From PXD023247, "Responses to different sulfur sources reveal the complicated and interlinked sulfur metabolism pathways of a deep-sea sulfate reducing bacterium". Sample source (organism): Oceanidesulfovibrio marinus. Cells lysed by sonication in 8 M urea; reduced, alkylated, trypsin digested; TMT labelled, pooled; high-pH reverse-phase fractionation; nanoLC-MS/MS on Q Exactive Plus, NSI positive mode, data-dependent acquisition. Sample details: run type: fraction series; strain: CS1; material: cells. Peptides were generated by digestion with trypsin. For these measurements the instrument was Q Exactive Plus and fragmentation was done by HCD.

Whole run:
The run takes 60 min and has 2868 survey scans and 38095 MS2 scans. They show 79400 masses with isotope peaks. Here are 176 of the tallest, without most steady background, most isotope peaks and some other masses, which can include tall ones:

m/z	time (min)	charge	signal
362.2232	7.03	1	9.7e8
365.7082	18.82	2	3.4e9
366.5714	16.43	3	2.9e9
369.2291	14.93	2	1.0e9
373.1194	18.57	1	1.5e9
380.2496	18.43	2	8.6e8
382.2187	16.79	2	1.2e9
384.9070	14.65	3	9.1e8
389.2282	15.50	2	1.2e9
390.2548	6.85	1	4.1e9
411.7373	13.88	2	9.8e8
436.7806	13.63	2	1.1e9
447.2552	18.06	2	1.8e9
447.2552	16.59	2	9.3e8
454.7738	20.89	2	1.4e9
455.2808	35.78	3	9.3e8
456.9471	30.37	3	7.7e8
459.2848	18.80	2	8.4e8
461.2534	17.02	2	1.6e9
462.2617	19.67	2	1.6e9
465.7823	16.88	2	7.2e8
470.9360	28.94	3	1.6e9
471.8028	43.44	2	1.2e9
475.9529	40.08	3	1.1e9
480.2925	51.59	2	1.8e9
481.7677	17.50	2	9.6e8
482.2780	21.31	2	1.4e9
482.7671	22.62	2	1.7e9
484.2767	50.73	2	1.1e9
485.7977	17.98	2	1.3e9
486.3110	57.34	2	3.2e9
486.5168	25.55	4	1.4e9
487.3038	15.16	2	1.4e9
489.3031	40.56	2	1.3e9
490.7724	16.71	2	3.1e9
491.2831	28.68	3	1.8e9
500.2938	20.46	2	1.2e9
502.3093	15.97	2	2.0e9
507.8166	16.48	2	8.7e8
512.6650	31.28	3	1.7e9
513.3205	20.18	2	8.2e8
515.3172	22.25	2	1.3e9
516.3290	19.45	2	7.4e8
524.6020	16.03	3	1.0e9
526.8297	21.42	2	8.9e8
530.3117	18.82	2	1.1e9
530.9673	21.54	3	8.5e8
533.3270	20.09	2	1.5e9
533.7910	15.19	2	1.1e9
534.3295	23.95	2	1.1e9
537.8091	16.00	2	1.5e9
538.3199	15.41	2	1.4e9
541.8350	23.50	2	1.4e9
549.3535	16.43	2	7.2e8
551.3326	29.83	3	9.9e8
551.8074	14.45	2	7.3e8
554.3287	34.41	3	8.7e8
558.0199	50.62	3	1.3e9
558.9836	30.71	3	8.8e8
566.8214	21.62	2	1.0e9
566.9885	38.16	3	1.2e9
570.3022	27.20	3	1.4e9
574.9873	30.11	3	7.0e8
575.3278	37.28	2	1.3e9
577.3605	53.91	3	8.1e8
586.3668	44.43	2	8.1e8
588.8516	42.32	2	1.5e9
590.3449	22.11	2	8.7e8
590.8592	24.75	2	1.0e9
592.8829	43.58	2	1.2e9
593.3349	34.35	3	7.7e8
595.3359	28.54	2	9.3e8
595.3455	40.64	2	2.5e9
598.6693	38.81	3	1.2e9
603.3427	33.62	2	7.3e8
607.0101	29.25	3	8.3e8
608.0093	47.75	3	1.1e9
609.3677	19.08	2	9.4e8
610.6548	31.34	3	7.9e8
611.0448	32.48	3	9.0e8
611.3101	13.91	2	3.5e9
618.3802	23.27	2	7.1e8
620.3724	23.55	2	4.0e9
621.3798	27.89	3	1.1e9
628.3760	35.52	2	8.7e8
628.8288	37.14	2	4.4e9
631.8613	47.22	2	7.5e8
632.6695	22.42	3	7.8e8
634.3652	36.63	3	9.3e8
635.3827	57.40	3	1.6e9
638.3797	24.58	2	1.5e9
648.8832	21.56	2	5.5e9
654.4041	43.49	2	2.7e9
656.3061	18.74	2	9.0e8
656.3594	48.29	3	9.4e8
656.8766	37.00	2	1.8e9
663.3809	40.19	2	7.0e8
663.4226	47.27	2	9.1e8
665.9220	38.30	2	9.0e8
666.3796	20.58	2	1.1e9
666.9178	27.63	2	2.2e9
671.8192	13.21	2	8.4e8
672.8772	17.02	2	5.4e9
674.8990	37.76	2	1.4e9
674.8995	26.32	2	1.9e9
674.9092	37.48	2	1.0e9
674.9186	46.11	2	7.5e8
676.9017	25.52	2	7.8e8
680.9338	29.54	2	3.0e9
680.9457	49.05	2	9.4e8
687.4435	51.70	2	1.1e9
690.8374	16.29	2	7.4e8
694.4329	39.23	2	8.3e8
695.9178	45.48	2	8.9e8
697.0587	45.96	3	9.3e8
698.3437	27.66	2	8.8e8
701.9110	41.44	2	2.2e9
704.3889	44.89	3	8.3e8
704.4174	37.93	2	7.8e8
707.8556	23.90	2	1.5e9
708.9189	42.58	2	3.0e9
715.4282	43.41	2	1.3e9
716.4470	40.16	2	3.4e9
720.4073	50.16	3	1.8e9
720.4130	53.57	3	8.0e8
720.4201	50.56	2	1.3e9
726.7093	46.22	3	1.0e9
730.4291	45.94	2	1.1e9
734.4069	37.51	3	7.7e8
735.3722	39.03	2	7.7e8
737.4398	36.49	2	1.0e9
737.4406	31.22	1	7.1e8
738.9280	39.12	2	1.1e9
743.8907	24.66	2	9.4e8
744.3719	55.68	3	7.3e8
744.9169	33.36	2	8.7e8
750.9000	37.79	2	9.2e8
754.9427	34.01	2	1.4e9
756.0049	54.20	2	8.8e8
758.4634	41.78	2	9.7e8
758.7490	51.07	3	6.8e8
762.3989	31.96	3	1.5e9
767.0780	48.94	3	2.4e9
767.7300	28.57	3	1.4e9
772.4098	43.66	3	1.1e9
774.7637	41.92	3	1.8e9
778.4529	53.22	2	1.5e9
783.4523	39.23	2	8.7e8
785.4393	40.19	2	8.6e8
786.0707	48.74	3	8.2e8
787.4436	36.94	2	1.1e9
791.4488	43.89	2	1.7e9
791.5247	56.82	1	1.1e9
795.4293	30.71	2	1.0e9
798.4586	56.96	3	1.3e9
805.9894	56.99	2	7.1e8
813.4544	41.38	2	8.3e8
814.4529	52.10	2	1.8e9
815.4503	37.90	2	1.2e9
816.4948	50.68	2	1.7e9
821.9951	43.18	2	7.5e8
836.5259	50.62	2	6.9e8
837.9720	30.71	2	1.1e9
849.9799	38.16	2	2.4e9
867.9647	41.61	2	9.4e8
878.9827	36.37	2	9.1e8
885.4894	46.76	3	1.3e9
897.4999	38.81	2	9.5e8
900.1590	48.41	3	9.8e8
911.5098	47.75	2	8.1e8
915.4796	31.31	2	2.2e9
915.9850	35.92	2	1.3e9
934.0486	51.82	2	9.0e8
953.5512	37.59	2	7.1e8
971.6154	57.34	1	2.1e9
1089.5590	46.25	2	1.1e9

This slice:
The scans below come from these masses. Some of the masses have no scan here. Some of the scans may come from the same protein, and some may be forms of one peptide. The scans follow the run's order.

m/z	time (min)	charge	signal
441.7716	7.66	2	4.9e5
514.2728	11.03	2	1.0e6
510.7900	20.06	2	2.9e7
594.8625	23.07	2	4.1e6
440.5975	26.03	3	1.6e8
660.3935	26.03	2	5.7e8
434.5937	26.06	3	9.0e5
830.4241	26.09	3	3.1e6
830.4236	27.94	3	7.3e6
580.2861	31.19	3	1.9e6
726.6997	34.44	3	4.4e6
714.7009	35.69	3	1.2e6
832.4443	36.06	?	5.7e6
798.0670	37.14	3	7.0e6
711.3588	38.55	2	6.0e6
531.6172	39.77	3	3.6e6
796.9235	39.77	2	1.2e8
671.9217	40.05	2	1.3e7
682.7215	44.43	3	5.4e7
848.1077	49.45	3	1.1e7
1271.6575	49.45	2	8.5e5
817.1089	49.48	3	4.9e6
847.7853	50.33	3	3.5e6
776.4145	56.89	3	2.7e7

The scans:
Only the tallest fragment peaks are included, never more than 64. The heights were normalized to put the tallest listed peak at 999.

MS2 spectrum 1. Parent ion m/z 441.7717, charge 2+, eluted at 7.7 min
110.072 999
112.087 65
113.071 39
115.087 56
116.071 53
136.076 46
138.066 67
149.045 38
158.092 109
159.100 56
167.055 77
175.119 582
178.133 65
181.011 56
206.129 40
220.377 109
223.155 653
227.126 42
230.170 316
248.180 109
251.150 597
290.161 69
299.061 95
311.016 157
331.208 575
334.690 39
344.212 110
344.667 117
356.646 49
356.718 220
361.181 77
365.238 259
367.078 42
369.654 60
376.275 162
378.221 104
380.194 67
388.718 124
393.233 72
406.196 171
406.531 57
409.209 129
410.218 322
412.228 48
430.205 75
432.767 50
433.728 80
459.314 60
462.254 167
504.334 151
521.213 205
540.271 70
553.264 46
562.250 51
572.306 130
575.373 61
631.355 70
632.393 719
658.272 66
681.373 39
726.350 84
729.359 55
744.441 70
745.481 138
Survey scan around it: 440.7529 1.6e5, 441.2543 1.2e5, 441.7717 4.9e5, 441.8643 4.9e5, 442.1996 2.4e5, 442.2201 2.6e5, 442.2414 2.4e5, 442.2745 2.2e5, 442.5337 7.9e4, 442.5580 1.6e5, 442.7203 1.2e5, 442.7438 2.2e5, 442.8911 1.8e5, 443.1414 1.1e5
Ions assigned: imm. H = 110.072; a2 = 223.155; intact tag = 230.170; b2 = 251.150; b3-18 = 290.161; y1 = 376.275; parent-18^2+ = 432.767; y3 = 504.334; y4 = 575.373; y5 = 632.393; y6 = 745.481
Candidate: HLGAGAK(+229.16) (almost certain, 98%)
From: Glyceraldehyde-3-phosphate dehydrogenase (gap, A0A6P1ZHM0)

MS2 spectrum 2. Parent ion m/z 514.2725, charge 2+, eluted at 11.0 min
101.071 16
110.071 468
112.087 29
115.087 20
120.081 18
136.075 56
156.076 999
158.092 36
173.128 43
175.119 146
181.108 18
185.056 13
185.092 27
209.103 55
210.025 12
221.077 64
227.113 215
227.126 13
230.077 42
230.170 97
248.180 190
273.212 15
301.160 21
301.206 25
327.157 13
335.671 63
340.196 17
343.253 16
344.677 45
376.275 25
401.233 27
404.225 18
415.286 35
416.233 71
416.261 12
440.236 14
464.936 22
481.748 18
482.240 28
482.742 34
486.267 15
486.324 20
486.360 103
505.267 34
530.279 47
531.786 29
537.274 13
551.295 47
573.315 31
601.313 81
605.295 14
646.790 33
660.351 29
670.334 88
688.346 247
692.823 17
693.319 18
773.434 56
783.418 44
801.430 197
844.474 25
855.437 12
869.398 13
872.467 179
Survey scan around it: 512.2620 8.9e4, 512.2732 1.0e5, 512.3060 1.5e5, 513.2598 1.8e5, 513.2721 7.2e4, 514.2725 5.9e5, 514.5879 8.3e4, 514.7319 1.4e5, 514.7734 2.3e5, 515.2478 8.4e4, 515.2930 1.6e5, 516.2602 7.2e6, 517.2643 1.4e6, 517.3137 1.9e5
Ions assigned: imm. H = 110.071; y1 = 156.076; y2-18 = 209.103; y2 = 227.113; int. DN = 230.077; intact tag = 230.170; a1 = 273.212; b1 = 301.206; y3 = 340.196; b2 = 416.233; parent-18^2+ = 505.267; b3 = 530.279; a4 = 573.315; b4 = 601.313; a5 = 660.351; b5-18 = 670.334; b5 = 688.346; a6 = 773.434; b6-18 = 783.418; b6 = 801.430; a7 = 844.474; b7-17 = 855.437; b7 = 872.467
Candidate: (+229.16)-ADNASLAH (almost certain, 99%)
From: Glyceraldehyde-3-phosphate dehydrogenase (gap, A0A6P1ZHM0)

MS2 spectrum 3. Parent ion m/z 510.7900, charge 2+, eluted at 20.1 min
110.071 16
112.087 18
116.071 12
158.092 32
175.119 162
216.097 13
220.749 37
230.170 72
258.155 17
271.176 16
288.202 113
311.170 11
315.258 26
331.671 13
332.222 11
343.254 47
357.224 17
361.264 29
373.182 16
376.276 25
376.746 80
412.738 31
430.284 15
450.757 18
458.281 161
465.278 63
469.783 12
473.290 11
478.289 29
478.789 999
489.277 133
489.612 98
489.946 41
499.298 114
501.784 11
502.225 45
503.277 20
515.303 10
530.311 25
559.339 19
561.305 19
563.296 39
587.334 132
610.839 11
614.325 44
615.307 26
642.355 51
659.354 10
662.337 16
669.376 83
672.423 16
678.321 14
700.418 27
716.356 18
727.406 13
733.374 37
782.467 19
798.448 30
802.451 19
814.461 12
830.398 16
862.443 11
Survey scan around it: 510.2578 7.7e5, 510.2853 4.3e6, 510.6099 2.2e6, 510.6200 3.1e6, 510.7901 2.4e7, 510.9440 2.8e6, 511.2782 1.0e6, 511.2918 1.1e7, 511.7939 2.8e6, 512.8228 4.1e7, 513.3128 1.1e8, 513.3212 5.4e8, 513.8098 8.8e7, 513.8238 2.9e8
Ions assigned: imm. R-17 = 112.087; y1-17 = 158.092; y1 = 175.119; intact tag = 230.170; y2-17 = 271.176; y2 = 288.202; a1 = 315.258; b1 = 343.254; a2 = 430.284; b2 = 458.281; parent-64^2+ = 478.789; y5-64 = 499.298; parent-18^2+ = 501.784; b3 = 515.303; y5 = 563.296; y6-64 = 614.325; b4 = 662.337; b5-64 = 669.376; y6 = 678.321; b5 = 733.374
Candidate: (+229.16)-LN(+0.98)GM(+15.99)AIR (almost certain, 99%)
From: Glyceraldehyde-3-phosphate dehydrogenase (gap, A0A6P1ZHM0)

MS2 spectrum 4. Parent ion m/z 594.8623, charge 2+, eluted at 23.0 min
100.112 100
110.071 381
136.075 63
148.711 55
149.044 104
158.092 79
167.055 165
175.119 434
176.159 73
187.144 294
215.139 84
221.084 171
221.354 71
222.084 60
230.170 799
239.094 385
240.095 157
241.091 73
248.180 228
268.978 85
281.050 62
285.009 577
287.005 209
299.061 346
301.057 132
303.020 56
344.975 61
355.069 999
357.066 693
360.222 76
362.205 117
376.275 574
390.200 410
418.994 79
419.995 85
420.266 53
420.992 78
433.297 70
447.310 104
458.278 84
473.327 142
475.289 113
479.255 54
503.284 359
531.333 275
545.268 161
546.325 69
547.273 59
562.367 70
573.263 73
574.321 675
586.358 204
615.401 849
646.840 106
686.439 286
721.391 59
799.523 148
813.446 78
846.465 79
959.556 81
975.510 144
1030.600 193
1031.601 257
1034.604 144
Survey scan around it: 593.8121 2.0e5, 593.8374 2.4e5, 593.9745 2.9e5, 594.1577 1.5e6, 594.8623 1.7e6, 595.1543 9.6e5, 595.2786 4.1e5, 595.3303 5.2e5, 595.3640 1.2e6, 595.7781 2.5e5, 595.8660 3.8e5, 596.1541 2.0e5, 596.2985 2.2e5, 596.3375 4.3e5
Ions assigned: intact tag = 230.170; a1 = 362.205; y1 = 376.275; b1 = 390.200; y2 = 447.310; a2 = 475.289; b2 = 503.284; a3 = 546.325; b3 = 574.321; y4 = 615.401; y5 = 686.439; y6 = 799.523; b6 = 813.446
Candidate: (+229.16)-C(+57.02)LAPAAK(+229.16) (highly likely, 95%)
From: Glyceraldehyde-3-phosphate dehydrogenase (gap, A0A6P1ZHM0)

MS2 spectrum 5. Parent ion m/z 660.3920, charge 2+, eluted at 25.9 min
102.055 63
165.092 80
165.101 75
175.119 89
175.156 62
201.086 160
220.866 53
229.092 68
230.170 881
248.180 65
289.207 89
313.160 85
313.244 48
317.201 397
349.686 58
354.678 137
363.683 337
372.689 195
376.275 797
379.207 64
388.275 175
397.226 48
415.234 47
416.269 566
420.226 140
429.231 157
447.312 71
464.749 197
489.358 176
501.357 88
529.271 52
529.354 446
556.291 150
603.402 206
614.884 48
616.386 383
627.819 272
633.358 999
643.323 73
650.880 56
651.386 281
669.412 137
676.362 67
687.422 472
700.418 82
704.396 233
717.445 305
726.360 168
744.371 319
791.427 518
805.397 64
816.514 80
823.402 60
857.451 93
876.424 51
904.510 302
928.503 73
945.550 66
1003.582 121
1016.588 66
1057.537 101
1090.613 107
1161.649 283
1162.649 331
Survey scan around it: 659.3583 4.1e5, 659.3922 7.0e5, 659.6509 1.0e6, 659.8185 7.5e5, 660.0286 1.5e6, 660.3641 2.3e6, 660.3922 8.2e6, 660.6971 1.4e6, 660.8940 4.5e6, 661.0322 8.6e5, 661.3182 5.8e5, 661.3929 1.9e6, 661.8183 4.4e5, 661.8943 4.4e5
Ions assigned: intact tag = 230.170; a1 = 289.207; b1 = 317.201; y1 = 376.275; a2 = 388.275; b2 = 416.269; a3 = 501.357; b3 = 529.354; b4 = 616.386; y3 = 633.358; parent-18^2+ = 651.386; b5-18 = 669.412; b5 = 687.422; y4 = 704.396; y5 = 791.427; y6 = 904.510; y7 = 1003.582
Candidate: (+229.16)-SVISAPC(+57.02)K(+229.16) (almost certain, 99%)
From: Glyceraldehyde-3-phosphate dehydrogenase (gap, A0A6P1ZHM0)

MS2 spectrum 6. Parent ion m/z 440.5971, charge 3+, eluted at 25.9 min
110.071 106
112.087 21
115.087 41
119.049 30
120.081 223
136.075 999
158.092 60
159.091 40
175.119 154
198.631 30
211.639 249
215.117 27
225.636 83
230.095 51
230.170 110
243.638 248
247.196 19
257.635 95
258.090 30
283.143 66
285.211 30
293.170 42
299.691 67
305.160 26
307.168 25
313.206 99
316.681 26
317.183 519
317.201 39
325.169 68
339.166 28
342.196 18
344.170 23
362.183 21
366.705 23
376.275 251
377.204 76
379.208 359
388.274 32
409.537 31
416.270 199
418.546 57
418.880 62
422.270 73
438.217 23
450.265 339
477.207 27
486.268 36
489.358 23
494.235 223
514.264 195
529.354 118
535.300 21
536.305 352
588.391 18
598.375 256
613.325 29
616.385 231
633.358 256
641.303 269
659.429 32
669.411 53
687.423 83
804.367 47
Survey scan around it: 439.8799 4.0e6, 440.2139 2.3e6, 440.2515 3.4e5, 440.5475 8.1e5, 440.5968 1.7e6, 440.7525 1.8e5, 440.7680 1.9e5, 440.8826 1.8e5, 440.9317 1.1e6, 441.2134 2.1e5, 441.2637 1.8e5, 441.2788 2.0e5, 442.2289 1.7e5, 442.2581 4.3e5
The same neutral mass as scan 5, in a different charge state and at about the same time. Shared peaks include that scan's b1, b2, b3, b4, b5, y1 and y3.
Ions assigned: intact tag = 230.170; y3^2+ = 317.183; b1 = 317.201; y1 = 376.275; a2 = 388.274; b2 = 416.270; b3 = 529.354; y2 = 536.305; a4 = 588.391; b4-18 = 598.375; b4 = 616.385; y3 = 633.358; a5 = 659.429; b5-18 = 669.411; b5 = 687.423
Candidate: (+229.16)-SVISAPC(+57.02)K(+229.16) (almost certain, 99%)
From: Glyceraldehyde-3-phosphate dehydrogenase (gap, A0A6P1ZHM0)

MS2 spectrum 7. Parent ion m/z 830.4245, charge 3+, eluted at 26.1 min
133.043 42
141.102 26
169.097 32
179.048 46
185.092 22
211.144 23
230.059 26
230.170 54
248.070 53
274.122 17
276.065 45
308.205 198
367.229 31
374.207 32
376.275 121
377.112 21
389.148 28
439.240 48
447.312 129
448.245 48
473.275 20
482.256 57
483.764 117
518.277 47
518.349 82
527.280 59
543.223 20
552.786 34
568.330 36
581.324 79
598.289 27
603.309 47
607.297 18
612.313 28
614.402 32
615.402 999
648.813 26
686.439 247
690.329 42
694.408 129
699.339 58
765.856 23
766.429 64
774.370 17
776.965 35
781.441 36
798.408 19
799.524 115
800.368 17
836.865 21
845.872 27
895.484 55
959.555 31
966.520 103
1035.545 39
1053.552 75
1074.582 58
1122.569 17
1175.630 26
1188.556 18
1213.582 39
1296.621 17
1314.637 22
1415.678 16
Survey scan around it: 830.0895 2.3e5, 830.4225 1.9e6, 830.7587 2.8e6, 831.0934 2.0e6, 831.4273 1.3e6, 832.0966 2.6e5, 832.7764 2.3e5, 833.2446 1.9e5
Compared with scan 4, this peptide measures about 1300.54 Da heavier. The peaks in common include that scan's y1, y2, y4, y5 and y6.
Ions assigned: imm. C(cam) = 133.043; int. AP-28 = 141.102; int. AP = 169.097; int. SC(+57.02)-18 = 230.059; intact tag = 230.170; int. SC(+57.02) = 248.070; int. C(+57.02)L = 274.122; int. N(+0.98)C(+57.02) = 276.065; y4^2+ = 308.205; b1 = 367.229; y1 = 376.275; int. TN(+0.98)C(+57.02) = 377.112; int. N(+0.98)C(+57.02)L = 389.148; b6-18^2+ = 439.240; y2 = 447.312; b6^2+ = 448.245; b2 = 482.256; b7^2+ = 483.764; b8-18^2+ = 518.277; y3 = 518.349; b8^2+ = 527.280; b3 = 581.324; b9-18^2+ = 598.289; b9^2+ = 607.297; y4 = 615.402; b10-18^2+ = 648.813; y5 = 686.439; b4 = 694.408; b11-18^2+ = 699.339; b12^2+ = 765.856; b5 = 781.441; y6 = 799.524; b13-18^2+ = 836.865; b13^2+ = 845.872; b6 = 895.484; y7 = 959.555; b7 = 966.520; b8-18 = 1035.545; b8 = 1053.552; y8 = 1074.582; y9 = 1175.630; b9 = 1213.582; b10-18 = 1296.621; b10 = 1314.637; b11 = 1415.678
Candidate: (+229.16)-HDVISNASC(+57.02)TTN(+0.98)C(+57.02)LAPAAK(+229.16) (almost certain, 99%)
From: Glyceraldehyde-3-phosphate dehydrogenase (gap, A0A6P1ZHM0)

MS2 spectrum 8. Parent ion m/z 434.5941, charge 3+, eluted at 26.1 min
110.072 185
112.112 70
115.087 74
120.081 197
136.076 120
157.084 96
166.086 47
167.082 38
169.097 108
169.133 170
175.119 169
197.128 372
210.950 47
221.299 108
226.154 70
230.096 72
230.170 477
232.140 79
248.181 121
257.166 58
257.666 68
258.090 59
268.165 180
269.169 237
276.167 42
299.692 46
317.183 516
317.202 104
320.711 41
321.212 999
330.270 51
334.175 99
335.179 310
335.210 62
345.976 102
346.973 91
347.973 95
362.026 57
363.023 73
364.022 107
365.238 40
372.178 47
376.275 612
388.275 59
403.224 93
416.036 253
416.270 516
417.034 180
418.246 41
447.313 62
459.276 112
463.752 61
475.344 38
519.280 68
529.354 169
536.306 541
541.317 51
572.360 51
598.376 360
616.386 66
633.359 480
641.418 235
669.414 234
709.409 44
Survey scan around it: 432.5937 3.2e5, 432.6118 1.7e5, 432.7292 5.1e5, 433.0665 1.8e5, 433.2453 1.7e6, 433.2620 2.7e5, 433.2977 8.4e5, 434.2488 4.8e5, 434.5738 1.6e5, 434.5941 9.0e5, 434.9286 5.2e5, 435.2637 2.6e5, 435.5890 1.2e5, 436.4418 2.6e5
Against scan 5, this peptide measures about 18.01 Da lighter. Recurring here: scan 5's b1, b2, b3, y1 and y3. Shifted by that mass: that scan's b4 to 598.376, b5 to 669.414.
Ions assigned: intact tag = 230.170; y3^2+ = 317.183; b1 = 317.202; y1 = 376.275; a2 = 388.275; b2 = 416.270; y2-17 = 519.280; b3 = 529.354; y2 = 536.306; b4 = 598.376; y3 = 633.359; a5 = 641.418; b5 = 669.414
Candidate: (+229.16)-SVIS(-18.01)APC(+57.02)K(+229.16) (highly likely, 85%); none of these (less likely, 15%)
From: Glyceraldehyde-3-phosphate dehydrogenase (gap, A0A6P1ZHM0)

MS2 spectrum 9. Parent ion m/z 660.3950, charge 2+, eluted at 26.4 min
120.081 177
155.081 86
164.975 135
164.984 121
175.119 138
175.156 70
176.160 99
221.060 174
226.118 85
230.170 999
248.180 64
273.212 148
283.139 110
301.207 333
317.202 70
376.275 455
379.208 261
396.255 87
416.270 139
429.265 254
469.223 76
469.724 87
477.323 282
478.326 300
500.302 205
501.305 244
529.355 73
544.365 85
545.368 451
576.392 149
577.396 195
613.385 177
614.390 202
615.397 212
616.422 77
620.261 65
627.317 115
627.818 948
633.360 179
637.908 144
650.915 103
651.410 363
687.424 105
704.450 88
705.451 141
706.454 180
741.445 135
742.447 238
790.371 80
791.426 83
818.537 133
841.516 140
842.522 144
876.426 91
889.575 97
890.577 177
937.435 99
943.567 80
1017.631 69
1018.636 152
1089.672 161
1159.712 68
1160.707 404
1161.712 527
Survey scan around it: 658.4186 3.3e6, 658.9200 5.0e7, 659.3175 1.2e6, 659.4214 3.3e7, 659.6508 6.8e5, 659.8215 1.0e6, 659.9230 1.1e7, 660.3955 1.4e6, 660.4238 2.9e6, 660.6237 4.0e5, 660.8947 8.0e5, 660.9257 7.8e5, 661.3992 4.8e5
The same neutral mass as scan 6, at another charge. Shared peaks include scan 6's b1, b2, b3, b5, y1 and y3.
Ions assigned: intact tag = 230.170; b1 = 317.202; y1 = 376.275; b2 = 416.270; b3 = 529.355; y3 = 633.360; b5 = 687.424; y5 = 791.426
Candidate: (+229.16)-SVISAPC(+57.02)K(+229.16) (highly likely, 90%)
From: Glyceraldehyde-3-phosphate dehydrogenase (gap, A0A6P1ZHM0)

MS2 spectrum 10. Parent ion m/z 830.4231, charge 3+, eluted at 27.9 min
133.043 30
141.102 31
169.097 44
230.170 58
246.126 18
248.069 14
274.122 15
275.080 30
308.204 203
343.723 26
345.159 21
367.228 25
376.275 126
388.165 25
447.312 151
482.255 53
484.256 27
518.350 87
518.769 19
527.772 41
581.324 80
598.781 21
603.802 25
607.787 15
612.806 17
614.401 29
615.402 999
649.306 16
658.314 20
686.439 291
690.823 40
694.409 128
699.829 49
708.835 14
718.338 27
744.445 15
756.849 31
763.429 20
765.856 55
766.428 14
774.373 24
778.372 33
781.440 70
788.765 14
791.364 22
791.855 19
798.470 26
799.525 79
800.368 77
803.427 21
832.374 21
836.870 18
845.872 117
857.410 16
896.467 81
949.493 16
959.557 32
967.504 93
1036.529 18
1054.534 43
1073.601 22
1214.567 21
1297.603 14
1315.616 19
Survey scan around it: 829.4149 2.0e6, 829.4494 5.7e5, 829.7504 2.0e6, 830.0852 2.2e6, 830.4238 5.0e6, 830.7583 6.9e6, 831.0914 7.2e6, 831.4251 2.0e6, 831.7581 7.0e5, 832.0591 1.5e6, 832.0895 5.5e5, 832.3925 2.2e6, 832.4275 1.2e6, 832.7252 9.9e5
Same precursor as scan 7, but 2 min later. A modification may sit on another residue here, which would move the fragments between the two sites. Shared peaks include that scan's y1, y2, y3, y4, y4^2+, y5, y6 and y7.
Ions assigned: imm. C(cam) = 133.043; int. AP-28 = 141.102; int. AP = 169.097; intact tag = 230.170; int. C(+57.02)L-28 = 246.126; int. SC(+57.02) = 248.069; int. C(+57.02)L = 274.122; int. NC(+57.02) = 275.080; y4^2+ = 308.204; y5^2+ = 343.723; int. C(+57.02)LA = 345.159; b1 = 367.228; y1 = 376.275; int. NC(+57.02)L = 388.165; y2 = 447.312; b2 = 482.255; b7^2+ = 484.256; y3 = 518.350; b8-18^2+ = 518.769; b8^2+ = 527.772; b3 = 581.324; b9-18^2+ = 598.781; b9^2+ = 607.787; y4 = 615.402; b10-18^2+ = 649.306; b10^2+ = 658.314; y5 = 686.439; b4 = 694.409; b11-18^2+ = 699.829; b11^2+ = 708.835; b12-18^2+ = 756.849; b5-18 = 763.429; b12^2+ = 765.856; b5 = 781.440; y6 = 799.525; b13-18^2+ = 836.870; b13^2+ = 845.872; b6 = 896.467; b7-18 = 949.493; y7 = 959.557; b7 = 967.504; b8-18 = 1036.529; b8 = 1054.534; y8 = 1073.601; b9 = 1214.567; b10-18 = 1297.603; b10 = 1315.616
Candidate: (+229.16)-HDVISN(+0.98)ASC(+57.02)TTNC(+57.02)LAPAAK(+229.16) (almost certain, 99%)
From: Glyceraldehyde-3-phosphate dehydrogenase (gap, A0A6P1ZHM0)

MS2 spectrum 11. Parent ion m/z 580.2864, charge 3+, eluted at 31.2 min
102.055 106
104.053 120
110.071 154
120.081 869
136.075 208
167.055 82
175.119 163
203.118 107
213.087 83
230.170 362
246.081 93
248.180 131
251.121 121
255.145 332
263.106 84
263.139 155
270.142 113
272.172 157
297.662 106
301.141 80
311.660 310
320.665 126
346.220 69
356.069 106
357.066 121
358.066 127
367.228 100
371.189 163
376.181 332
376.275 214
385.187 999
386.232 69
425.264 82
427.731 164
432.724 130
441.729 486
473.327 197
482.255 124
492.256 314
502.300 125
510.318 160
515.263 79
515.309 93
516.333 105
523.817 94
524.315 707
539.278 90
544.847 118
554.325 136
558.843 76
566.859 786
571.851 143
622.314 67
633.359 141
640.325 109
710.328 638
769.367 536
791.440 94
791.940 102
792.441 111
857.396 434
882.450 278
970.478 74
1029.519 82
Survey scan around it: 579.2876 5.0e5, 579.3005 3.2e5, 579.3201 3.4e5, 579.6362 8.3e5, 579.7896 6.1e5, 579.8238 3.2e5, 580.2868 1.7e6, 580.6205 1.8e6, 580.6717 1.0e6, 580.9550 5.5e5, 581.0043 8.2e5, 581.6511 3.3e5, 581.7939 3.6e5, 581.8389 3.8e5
Ions assigned: imm. E = 102.055; imm. M = 104.053; imm. H = 110.071; imm. F = 120.081; imm. Y = 136.075; y1 = 175.119; intact tag = 230.170; y2-17 = 255.145; b3^2+ = 270.142; y2 = 272.172; b4-18^2+ = 311.660; b4^2+ = 320.665; b1 = 367.228; b5-18^2+ = 376.181; b5^2+ = 385.187; b6-18^2+ = 432.724; b6^2+ = 441.729; b2 = 482.255; y4 = 492.256; b7^2+ = 515.263; b3 = 539.278; b4-18 = 622.314; b4 = 640.325; y6 = 710.328; b5 = 769.367; y7 = 857.396; b6 = 882.450; y8 = 970.478; b7 = 1029.519
Candidate: (+229.16)-HDGTELFMSGYPR (almost certain, 99%)
From: UPF0182 protein E8L03_18500 (E8L03_18500, A0ABX6NJG3)

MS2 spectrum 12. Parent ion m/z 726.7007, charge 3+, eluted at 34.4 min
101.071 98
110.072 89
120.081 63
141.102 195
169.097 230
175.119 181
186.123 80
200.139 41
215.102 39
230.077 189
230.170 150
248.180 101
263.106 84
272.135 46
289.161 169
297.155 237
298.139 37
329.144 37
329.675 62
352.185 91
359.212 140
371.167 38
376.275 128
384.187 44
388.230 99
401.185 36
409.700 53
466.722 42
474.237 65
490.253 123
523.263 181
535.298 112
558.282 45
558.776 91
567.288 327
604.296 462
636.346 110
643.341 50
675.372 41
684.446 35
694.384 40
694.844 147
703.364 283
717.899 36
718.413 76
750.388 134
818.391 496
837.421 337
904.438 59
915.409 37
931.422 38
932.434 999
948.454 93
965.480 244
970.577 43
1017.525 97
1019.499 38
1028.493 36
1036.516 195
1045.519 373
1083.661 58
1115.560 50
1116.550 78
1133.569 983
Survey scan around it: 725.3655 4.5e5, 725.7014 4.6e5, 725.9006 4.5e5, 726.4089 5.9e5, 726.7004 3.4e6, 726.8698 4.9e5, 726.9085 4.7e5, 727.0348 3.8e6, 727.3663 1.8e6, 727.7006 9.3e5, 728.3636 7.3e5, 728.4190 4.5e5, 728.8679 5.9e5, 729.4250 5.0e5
Ions assigned: imm. Q = 101.071; imm. F = 120.081; int. PA-28 = 141.102; int. PA = 169.097; y1 = 175.119; int. VD = 215.102; int. DN = 230.077; intact tag = 230.170; y2-17 = 272.135; y2 = 289.161; int. PAQ = 297.155; int. NVD = 329.144; b1 = 359.212; int. PAQS = 384.187; y3 = 388.230; y8-18^2+ = 474.237; b2 = 490.253; y4 = 535.298; y10-18^2+ = 558.282; y10-17^2+ = 558.776; y10^2+ = 567.288; b3 = 604.296; y5 = 636.346; a4 = 675.372; b4 = 703.364; y6 = 750.388; b5 = 818.391; y7 = 837.421; a6 = 904.438; b6-17 = 915.409; b6 = 932.434; y8-17 = 948.454; y8 = 965.480; a7 = 1017.525; y9-17 = 1019.499; b7-17 = 1028.493; y9 = 1036.516; b7 = 1045.519; y10-18 = 1115.560; y10-17 = 1116.550; y10 = 1133.569
Candidate: (+229.16)-EMNVDNLPAQSNTFVNR (almost certain, 99%)
From: UPF0182 protein E8L03_18500 (E8L03_18500, A0ABX6NJG3)

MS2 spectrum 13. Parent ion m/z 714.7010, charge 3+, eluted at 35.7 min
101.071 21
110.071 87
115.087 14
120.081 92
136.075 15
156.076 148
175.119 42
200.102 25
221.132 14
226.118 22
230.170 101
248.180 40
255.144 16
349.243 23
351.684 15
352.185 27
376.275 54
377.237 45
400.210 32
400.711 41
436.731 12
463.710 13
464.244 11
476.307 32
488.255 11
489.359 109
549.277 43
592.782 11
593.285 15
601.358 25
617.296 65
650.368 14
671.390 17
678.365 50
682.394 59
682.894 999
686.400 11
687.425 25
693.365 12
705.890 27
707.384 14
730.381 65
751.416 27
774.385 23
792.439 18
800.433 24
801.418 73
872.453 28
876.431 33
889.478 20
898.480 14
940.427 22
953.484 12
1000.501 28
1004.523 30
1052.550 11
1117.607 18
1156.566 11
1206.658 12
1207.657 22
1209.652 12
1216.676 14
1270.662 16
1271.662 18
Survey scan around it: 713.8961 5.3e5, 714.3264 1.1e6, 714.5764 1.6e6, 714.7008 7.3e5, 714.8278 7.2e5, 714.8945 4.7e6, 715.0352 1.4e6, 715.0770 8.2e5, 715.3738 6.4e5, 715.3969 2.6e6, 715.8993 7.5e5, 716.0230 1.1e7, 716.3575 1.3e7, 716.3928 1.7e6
Ions assigned: imm. Q = 101.071; imm. H = 110.071; imm. F = 120.081; y1 = 156.076; intact tag = 230.170; y2 = 255.144; y8^2+ = 463.710; b4 = 671.390; parent-64^3+ = 693.365; b5 = 800.433; b7 = 1004.523; b8 = 1117.607; b9 = 1216.676
Candidate: (+229.16)-VLNDEFGIVHGQM(+15.99)TTVH (highly likely, 90%)
From: Glyceraldehyde-3-phosphate dehydrogenase (gap, A0A6P1ZHM0)

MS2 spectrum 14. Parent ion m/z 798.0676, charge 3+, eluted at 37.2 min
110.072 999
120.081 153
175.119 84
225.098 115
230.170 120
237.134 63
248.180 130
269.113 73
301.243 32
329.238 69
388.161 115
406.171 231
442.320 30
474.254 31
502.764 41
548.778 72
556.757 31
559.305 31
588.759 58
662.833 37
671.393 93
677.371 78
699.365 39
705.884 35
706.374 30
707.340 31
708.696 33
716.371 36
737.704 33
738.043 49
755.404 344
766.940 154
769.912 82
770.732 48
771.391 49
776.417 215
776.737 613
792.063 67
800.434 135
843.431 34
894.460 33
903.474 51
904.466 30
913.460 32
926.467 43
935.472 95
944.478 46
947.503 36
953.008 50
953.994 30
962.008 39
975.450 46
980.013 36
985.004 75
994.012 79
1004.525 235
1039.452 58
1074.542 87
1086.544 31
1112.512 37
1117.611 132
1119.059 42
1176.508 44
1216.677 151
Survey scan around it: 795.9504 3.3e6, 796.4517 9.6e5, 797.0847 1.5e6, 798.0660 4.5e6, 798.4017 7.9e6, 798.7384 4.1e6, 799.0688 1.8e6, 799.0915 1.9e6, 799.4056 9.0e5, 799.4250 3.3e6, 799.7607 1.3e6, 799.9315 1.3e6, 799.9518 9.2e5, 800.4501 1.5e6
Compared with scan 13, this peptide measures about 250.10 Da heavier. Shared peaks include that scan's b4, b5, b7, b8 and b9. Shifted by that mass, divided by the ion's charge: scan 13's y1 to 406.171 (y3 here), y8^2+ to 588.759 (y10^2+ here).
Ions assigned: imm. H = 110.072; imm. F = 120.081; int. HS = 225.098; intact tag = 230.170; int. VH = 237.134; y2 = 269.113; a1 = 301.243; b1 = 329.238; y3-18 = 388.161; y3 = 406.171; b2 = 442.320; y10-64^2+ = 556.757; y10^2+ = 588.759; b4 = 671.393; b10^2+ = 677.371; b11^2+ = 705.884; y6 = 707.340; b12^2+ = 769.912; parent-64^3+ = 776.737; parent-18^3+ = 792.063; b5 = 800.434; b13^2+ = 843.431; b15-18^2+ = 935.472; b15^2+ = 944.478; b6 = 947.503; y9-64 = 975.450; b16-18^2+ = 985.004; b16^2+ = 994.012; b7 = 1004.525; y9 = 1039.452; y10-64 = 1112.512; b8 = 1117.611; y10 = 1176.508; b9 = 1216.677
Candidate: (+229.16)-VLNDEFGIVHGQM(+15.99)TTVHSY (almost certain, 99%)
From: Glyceraldehyde-3-phosphate dehydrogenase (gap, A0A6P1ZHM0)

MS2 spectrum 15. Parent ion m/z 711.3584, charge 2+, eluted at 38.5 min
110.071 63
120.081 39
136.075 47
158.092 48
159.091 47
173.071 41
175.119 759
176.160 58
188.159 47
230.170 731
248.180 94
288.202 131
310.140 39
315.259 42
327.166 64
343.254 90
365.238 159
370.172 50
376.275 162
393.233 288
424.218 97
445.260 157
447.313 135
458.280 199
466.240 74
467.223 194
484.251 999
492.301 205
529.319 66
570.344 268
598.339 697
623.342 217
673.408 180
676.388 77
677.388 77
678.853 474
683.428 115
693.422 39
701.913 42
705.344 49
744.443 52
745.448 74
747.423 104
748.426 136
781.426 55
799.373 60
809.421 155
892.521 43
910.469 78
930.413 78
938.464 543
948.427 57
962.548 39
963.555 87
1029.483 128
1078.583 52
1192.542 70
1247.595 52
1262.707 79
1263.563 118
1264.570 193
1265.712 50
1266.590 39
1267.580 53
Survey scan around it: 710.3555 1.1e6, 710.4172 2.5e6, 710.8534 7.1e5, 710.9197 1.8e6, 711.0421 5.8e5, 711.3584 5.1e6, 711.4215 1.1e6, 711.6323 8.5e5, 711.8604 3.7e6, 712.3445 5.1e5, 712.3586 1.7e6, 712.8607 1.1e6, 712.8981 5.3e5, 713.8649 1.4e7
Ions assigned: imm. Y = 136.075; y1-17 = 158.092; imm. W = 159.091; y1 = 175.119; intact tag = 230.170; int. PPD = 310.140; a1 = 365.238; y3-17 = 370.172; b1 = 393.233; y4-18 = 466.240; y4-17 = 467.223; y4 = 484.251; b2 = 492.301; b3 = 623.342; a4 = 781.426; y6 = 799.373; b4 = 809.421; a5 = 910.469; y7 = 930.413; b5 = 938.464; y8 = 1029.483; b8 = 1247.595
Candidate: (+229.16)-YVMWEPPDR (almost certain, 99%)
From: UPF0182 protein E8L03_18500 (E8L03_18500, A0ABX6NJG3)

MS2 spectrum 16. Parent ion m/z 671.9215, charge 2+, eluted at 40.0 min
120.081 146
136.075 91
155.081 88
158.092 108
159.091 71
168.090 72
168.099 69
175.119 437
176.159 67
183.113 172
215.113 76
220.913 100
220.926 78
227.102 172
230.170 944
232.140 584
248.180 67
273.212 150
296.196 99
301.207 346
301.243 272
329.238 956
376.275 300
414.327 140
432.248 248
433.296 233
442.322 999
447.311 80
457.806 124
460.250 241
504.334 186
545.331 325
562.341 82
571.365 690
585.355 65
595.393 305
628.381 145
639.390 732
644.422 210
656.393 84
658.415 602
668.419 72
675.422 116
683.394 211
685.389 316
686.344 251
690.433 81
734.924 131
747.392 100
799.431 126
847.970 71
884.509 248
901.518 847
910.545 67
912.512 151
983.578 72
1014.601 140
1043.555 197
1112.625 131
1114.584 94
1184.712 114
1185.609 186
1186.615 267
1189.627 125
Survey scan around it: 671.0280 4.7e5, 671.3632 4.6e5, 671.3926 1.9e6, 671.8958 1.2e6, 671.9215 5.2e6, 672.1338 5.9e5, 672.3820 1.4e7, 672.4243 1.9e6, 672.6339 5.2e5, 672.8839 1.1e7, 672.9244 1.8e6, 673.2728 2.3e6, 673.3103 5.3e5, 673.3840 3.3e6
Ions assigned: intact tag = 230.170; a1 = 301.243; b1 = 329.238; y1 = 376.275; a2 = 414.327; y2 = 433.296; b2 = 442.322; y3 = 562.341; b4 = 668.419; y4 = 675.422; y6 = 901.518; b6 = 910.545; y7 = 1014.601
Candidate: (+229.16)-VIPELEGK(+229.16) (almost certain, 99%)
From: Glyceraldehyde-3-phosphate dehydrogenase (gap, A0A6P1ZHM0)

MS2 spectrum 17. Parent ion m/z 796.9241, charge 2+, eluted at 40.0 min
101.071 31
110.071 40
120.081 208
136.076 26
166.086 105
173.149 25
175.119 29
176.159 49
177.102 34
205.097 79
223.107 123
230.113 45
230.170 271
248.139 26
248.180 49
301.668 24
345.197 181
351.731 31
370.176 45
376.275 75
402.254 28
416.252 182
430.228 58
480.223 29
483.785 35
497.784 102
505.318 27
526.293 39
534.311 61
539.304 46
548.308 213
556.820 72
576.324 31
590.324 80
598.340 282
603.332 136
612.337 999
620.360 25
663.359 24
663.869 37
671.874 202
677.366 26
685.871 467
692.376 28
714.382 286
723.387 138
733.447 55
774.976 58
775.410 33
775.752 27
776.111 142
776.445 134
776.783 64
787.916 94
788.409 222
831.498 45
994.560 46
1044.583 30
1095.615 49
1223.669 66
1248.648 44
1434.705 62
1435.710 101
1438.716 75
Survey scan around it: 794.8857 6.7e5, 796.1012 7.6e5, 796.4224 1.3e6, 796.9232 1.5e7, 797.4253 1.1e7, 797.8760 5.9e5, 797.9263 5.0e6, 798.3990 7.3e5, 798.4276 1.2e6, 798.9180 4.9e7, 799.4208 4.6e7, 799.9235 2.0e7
Ions assigned: imm. Q = 101.071; imm. F = 120.081; imm. Y = 136.076; y1 = 166.086; y2-18 = 205.097; y2 = 223.107; int. TQ = 230.113; intact tag = 230.170; b1 = 345.197; y3 = 370.176; y4-18 = 480.223; b4^2+ = 497.784; b5-18^2+ = 539.304; b5^2+ = 548.308; b6-18^2+ = 603.332; b6^2+ = 612.337; b7^2+ = 685.871; b8^2+ = 714.382; parent-18^2+ = 787.916; parent-17^2+ = 788.409; b3 = 831.498; b4 = 994.560; b5 = 1095.615; b6 = 1223.669; y8 = 1248.648
Candidate: (+229.16)-DK(+229.16)EYTQFGF (almost certain, 99%)
From: Histone deacetylase (DQK91_07335, A0A6P1ZJ03)

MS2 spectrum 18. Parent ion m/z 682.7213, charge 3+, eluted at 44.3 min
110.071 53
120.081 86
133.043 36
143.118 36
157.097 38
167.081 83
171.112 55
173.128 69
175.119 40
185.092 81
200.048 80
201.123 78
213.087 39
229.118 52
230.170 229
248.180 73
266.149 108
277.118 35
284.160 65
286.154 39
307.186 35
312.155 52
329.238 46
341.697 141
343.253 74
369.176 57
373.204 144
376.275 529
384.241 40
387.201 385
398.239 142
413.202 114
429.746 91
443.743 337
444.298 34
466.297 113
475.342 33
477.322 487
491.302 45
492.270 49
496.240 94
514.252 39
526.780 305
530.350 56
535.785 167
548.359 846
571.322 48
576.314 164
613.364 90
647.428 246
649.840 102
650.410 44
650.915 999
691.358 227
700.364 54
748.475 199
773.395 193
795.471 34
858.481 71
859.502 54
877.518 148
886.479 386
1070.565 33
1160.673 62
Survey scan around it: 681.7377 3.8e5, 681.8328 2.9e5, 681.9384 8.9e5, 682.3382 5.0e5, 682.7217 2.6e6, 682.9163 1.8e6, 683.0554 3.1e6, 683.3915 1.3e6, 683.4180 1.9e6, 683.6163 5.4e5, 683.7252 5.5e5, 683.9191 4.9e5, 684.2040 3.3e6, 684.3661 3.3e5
Ions assigned: imm. H = 110.071; imm. F = 120.081; imm. C(cam) = 133.043; int. VA-28 = 143.118; int. PS-28 = 157.097; int. PS-18 = 167.081; int. VA = 171.112; int. TV-28 = 173.128; int. PS = 185.092; int. TV = 201.123; int. VE = 229.118; intact tag = 230.170; int. PSV-18 = 266.149; int. PSV = 284.160; b3^2+ = 307.186; b1 = 329.238; y1 = 376.275; b4^2+ = 387.201; int. PSVE = 413.202; b5^2+ = 443.743; b2 = 466.297; y2 = 477.322; b6^2+ = 492.270; int. PSVET = 514.252; b7-18^2+ = 526.780; y3-18 = 530.350; b7^2+ = 535.785; y3 = 548.359; b8-18^2+ = 576.314; b3 = 613.364; y4 = 647.428; b9^2+ = 649.840; b10-18^2+ = 691.358; b10^2+ = 700.364; y5 = 748.475; b4 = 773.395; a5 = 858.481; y6-18 = 859.502; y6 = 877.518; b5 = 886.479; b7 = 1070.565; y9 = 1160.673
Candidate: (+229.16)-VHFC(+57.02)LPSVETVATK(+229.16) (almost certain, 99%)
From: Histone deacetylase (DQK91_07335, A0A6P1ZJ03)

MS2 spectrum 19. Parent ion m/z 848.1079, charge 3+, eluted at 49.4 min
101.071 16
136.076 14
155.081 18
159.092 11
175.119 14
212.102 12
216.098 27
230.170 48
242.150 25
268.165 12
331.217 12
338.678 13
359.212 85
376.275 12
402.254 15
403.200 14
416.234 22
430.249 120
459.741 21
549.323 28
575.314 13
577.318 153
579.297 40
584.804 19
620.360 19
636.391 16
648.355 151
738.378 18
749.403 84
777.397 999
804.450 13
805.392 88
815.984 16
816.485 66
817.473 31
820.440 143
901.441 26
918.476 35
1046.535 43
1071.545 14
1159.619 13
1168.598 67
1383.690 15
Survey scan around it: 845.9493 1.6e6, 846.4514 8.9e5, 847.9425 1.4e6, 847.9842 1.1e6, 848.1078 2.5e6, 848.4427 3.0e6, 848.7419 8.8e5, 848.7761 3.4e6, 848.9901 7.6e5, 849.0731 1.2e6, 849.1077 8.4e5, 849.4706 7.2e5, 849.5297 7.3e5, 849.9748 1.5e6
Ions assigned: imm. Q = 101.071; imm. Y = 136.076; y1 = 175.119; intact tag = 230.170; b2 = 416.234; y5 = 575.314; b3 = 579.297; y10^2+ = 584.804; y6 = 738.378; a5 = 777.397; b5 = 805.392; y7 = 901.441; b6 = 918.476; b7 = 1046.535; y9 = 1071.545; b8 = 1159.619; y10 = 1168.598; y12 = 1383.690
Candidate: (+229.16)-ADYPELQINTPGIYYGELTR (almost certain, 99%)
From: UPF0182 protein E8L03_18500 (E8L03_18500, A0ABX6NJG3)

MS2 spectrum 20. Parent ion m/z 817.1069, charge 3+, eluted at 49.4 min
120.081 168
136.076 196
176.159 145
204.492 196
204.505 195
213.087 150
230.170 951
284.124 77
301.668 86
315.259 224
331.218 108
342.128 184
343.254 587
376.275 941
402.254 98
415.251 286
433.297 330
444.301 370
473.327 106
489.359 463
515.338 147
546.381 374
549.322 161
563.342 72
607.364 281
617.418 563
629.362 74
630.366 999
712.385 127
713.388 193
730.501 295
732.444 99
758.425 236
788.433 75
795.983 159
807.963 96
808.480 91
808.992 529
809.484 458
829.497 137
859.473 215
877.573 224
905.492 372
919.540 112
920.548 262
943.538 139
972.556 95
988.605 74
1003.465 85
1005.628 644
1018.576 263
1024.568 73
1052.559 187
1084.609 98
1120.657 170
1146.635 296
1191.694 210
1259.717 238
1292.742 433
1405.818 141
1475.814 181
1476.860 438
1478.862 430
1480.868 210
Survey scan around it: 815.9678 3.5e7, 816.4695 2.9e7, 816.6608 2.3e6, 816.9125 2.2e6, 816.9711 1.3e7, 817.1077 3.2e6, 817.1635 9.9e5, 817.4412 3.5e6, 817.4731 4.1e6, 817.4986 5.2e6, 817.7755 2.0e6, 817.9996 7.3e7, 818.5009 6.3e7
Ions assigned: imm. F = 120.081; imm. Y = 136.076; intact tag = 230.170; int. PN(+0.98)A = 284.124; b1 = 331.218; int. PDE = 342.128; y1 = 376.275; y6^2+ = 415.251; y2 = 433.297; b2 = 444.301; y3 = 546.381; b3 = 607.364; y4 = 617.418; y5 = 732.444; y6 = 829.497; b7 = 905.492; y8 = 943.538; a8 = 1024.568; b8 = 1052.559
Candidate: (+229.16)-TLYPGSGFPDELGGPN(+0.98)ALGK(+229.16) (almost certain, 99%)
From: Histone deacetylase (DQK91_07335, A0A6P1ZJ03)

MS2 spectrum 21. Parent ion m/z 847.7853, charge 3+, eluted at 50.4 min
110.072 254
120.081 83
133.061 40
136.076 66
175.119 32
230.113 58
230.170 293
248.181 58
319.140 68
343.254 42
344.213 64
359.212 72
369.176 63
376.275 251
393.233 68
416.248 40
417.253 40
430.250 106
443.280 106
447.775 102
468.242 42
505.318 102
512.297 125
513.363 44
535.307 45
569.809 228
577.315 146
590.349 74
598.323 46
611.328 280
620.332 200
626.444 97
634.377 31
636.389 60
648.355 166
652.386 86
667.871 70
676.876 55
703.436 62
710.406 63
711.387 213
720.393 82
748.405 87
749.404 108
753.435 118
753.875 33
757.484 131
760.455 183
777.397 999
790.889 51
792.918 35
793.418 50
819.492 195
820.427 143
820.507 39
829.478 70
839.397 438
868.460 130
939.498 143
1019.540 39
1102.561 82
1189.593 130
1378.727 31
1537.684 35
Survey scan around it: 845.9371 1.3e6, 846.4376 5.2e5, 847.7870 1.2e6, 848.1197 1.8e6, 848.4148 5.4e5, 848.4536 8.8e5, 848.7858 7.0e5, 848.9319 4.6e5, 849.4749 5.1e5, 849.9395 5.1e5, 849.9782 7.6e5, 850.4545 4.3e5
Ions assigned: imm. H = 110.072; imm. F = 120.081; imm. Y = 136.076; intact tag = 230.170; b1 = 343.254; y1 = 376.275; b6^2+ = 447.775; y2 = 505.318; b7^2+ = 512.297; b3 = 513.363; b8^2+ = 569.809; b9-18^2+ = 611.328; b9^2+ = 620.332; b4 = 626.444; y3-18 = 634.377; y3 = 652.386; b10-18^2+ = 667.871; b10^2+ = 676.876; b11-18^2+ = 711.387; b11^2+ = 720.393; y4 = 753.435; b5 = 757.484; b12-18^2+ = 792.918; b12-18^2+ isotope = 793.418; y5 = 868.460; y6 = 939.498; y7 = 1102.561; y8 = 1189.593
Candidate: (+229.16)-LVALMHEDTLSYADTFEK(+229.16) (almost certain, 99%)
From: UPF0182 protein E8L03_18500 (E8L03_18500, A0ABX6NJG3)

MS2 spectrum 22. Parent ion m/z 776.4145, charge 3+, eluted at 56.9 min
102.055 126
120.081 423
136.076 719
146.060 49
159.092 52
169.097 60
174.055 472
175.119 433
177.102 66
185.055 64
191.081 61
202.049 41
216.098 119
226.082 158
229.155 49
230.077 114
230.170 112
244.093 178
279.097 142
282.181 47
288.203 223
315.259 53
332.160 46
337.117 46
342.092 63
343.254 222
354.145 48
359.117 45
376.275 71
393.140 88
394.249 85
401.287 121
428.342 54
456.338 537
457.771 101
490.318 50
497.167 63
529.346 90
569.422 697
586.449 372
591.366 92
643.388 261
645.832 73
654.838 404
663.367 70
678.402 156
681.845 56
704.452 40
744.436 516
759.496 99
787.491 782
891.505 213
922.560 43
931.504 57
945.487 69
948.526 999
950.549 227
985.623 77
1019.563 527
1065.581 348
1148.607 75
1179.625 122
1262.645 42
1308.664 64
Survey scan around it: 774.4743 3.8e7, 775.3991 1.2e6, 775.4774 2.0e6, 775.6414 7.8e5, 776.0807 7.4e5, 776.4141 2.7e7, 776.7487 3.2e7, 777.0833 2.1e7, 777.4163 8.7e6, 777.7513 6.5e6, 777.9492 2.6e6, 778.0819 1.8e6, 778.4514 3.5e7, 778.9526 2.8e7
Ions assigned: imm. E = 102.055; imm. F = 120.081; imm. Y = 136.076; imm. W = 159.092; y1 = 175.119; int. TN = 216.098; int. NE-18 = 226.082; int. DN = 230.077; intact tag = 230.170; int. NE = 244.093; int. YD = 279.097; y2 = 288.203; a1 = 315.259; int. IW(+31.99) = 332.160; b1 = 343.254; int. DNE = 359.117; int. YDN = 393.140; y3 = 401.287; a2 = 428.342; b2 = 456.338; int. W(+31.99)YD = 497.167; y4 = 529.346; b3 = 569.422; y5 = 643.388; y6 = 744.436; a4 = 759.496; b4 = 787.491; y7 = 891.505; a5 = 922.560; y8-17 = 931.504; y8 = 948.526; b5 = 950.549; y9 = 1019.563; b6 = 1065.581; y10 = 1148.607; b7 = 1179.625; y11 = 1262.645; b8 = 1308.664
Candidate: (+229.16)-LIIW(+31.99)YDNEAGFTNQLLR (highly likely, 90%)
From: Glyceraldehyde-3-phosphate dehydrogenase (gap, A0A6P1ZHM0)

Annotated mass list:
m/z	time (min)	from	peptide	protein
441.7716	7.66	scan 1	HLGAGAK(+229.16)	gap
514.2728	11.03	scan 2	(+229.16)-ADNASLAH	gap
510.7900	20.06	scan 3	(+229.16)-LN(+0.98)GM(+15.99)AIR	gap
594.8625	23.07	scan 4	(+229.16)-C(+57.02)LAPAAK(+229.16)	gap
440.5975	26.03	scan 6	(+229.16)-SVISAPC(+57.02)K(+229.16)	gap
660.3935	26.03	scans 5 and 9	(+229.16)-SVISAPC(+57.02)K(+229.16)	gap
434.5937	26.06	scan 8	(+229.16)-SVIS(-18.01)APC(+57.02)K(+229.16)	gap
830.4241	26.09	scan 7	(+229.16)-HDVISNASC(+57.02)TTN(+0.98)C(+57.02)LAPAAK(+229.16)	gap
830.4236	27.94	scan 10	(+229.16)-HDVISN(+0.98)ASC(+57.02)TTNC(+57.02)LAPAAK(+229.16)	gap
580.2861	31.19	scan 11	(+229.16)-HDGTELFMSGYPR	UPF0182 protein E8L03_18500 (A0ABX6NJG3)
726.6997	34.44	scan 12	(+229.16)-EMNVDNLPAQSNTFVNR	UPF0182 protein E8L03_18500 (A0ABX6NJG3)
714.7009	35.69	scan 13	(+229.16)-VLNDEFGIVHGQM(+15.99)TTVH	gap
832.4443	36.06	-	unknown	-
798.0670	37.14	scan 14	(+229.16)-VLNDEFGIVHGQM(+15.99)TTVHSY	gap
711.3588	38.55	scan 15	(+229.16)-YVMWEPPDR	UPF0182 protein E8L03_18500 (A0ABX6NJG3)
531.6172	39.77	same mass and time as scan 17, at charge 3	(+229.16)-DK(+229.16)EYTQFGF	Histone deacetylase (A0A6P1ZJ03)
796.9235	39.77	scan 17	(+229.16)-DK(+229.16)EYTQFGF	Histone deacetylase (A0A6P1ZJ03)
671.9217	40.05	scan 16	(+229.16)-VIPELEGK(+229.16)	gap
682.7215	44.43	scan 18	(+229.16)-VHFC(+57.02)LPSVETVATK(+229.16)	Histone deacetylase (A0A6P1ZJ03)
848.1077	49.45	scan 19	(+229.16)-ADYPELQINTPGIYYGELTR	UPF0182 protein E8L03_18500 (A0ABX6NJG3)
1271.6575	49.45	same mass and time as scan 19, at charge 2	(+229.16)-ADYPELQINTPGIYYGELTR	UPF0182 protein E8L03_18500 (A0ABX6NJG3)
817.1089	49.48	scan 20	(+229.16)-TLYPGSGFPDELGGPN(+0.98)ALGK(+229.16)	Histone deacetylase (A0A6P1ZJ03)
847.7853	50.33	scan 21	(+229.16)-LVALMHEDTLSYADTFEK(+229.16)	UPF0182 protein E8L03_18500 (A0ABX6NJG3)
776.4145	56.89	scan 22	(+229.16)-LIIW(+31.99)YDNEAGFTNQLLR	gap

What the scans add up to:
- Scans 1, 2, 3, 4, 5, 6, 7, 8, 9, 10, 13, 14, 16 and 22: 10 peptides of Glyceraldehyde-3-phosphate dehydrogenase (gap, A0A6P1ZHM0). These scans cover residues 36-43, 107-113, 115-122, 142-179, 217-231 and 307-323 of its 332 residues.
- Scans 11, 12, 15, 19 and 21: 5 peptides of UPF0182 protein E8L03_18500 (E8L03_18500, A0ABX6NJG3). These scans cover residues 474-490, 525-544, 590-602, 792-800 and 910-927 of its 1039 residues.
- Scans 17, 18 and 20: 3 peptides of Histone deacetylase (DQK91_07335, A0A6P1ZJ03). These scans cover residues 65-78, 179-198 and 431-439 of its 439 residues.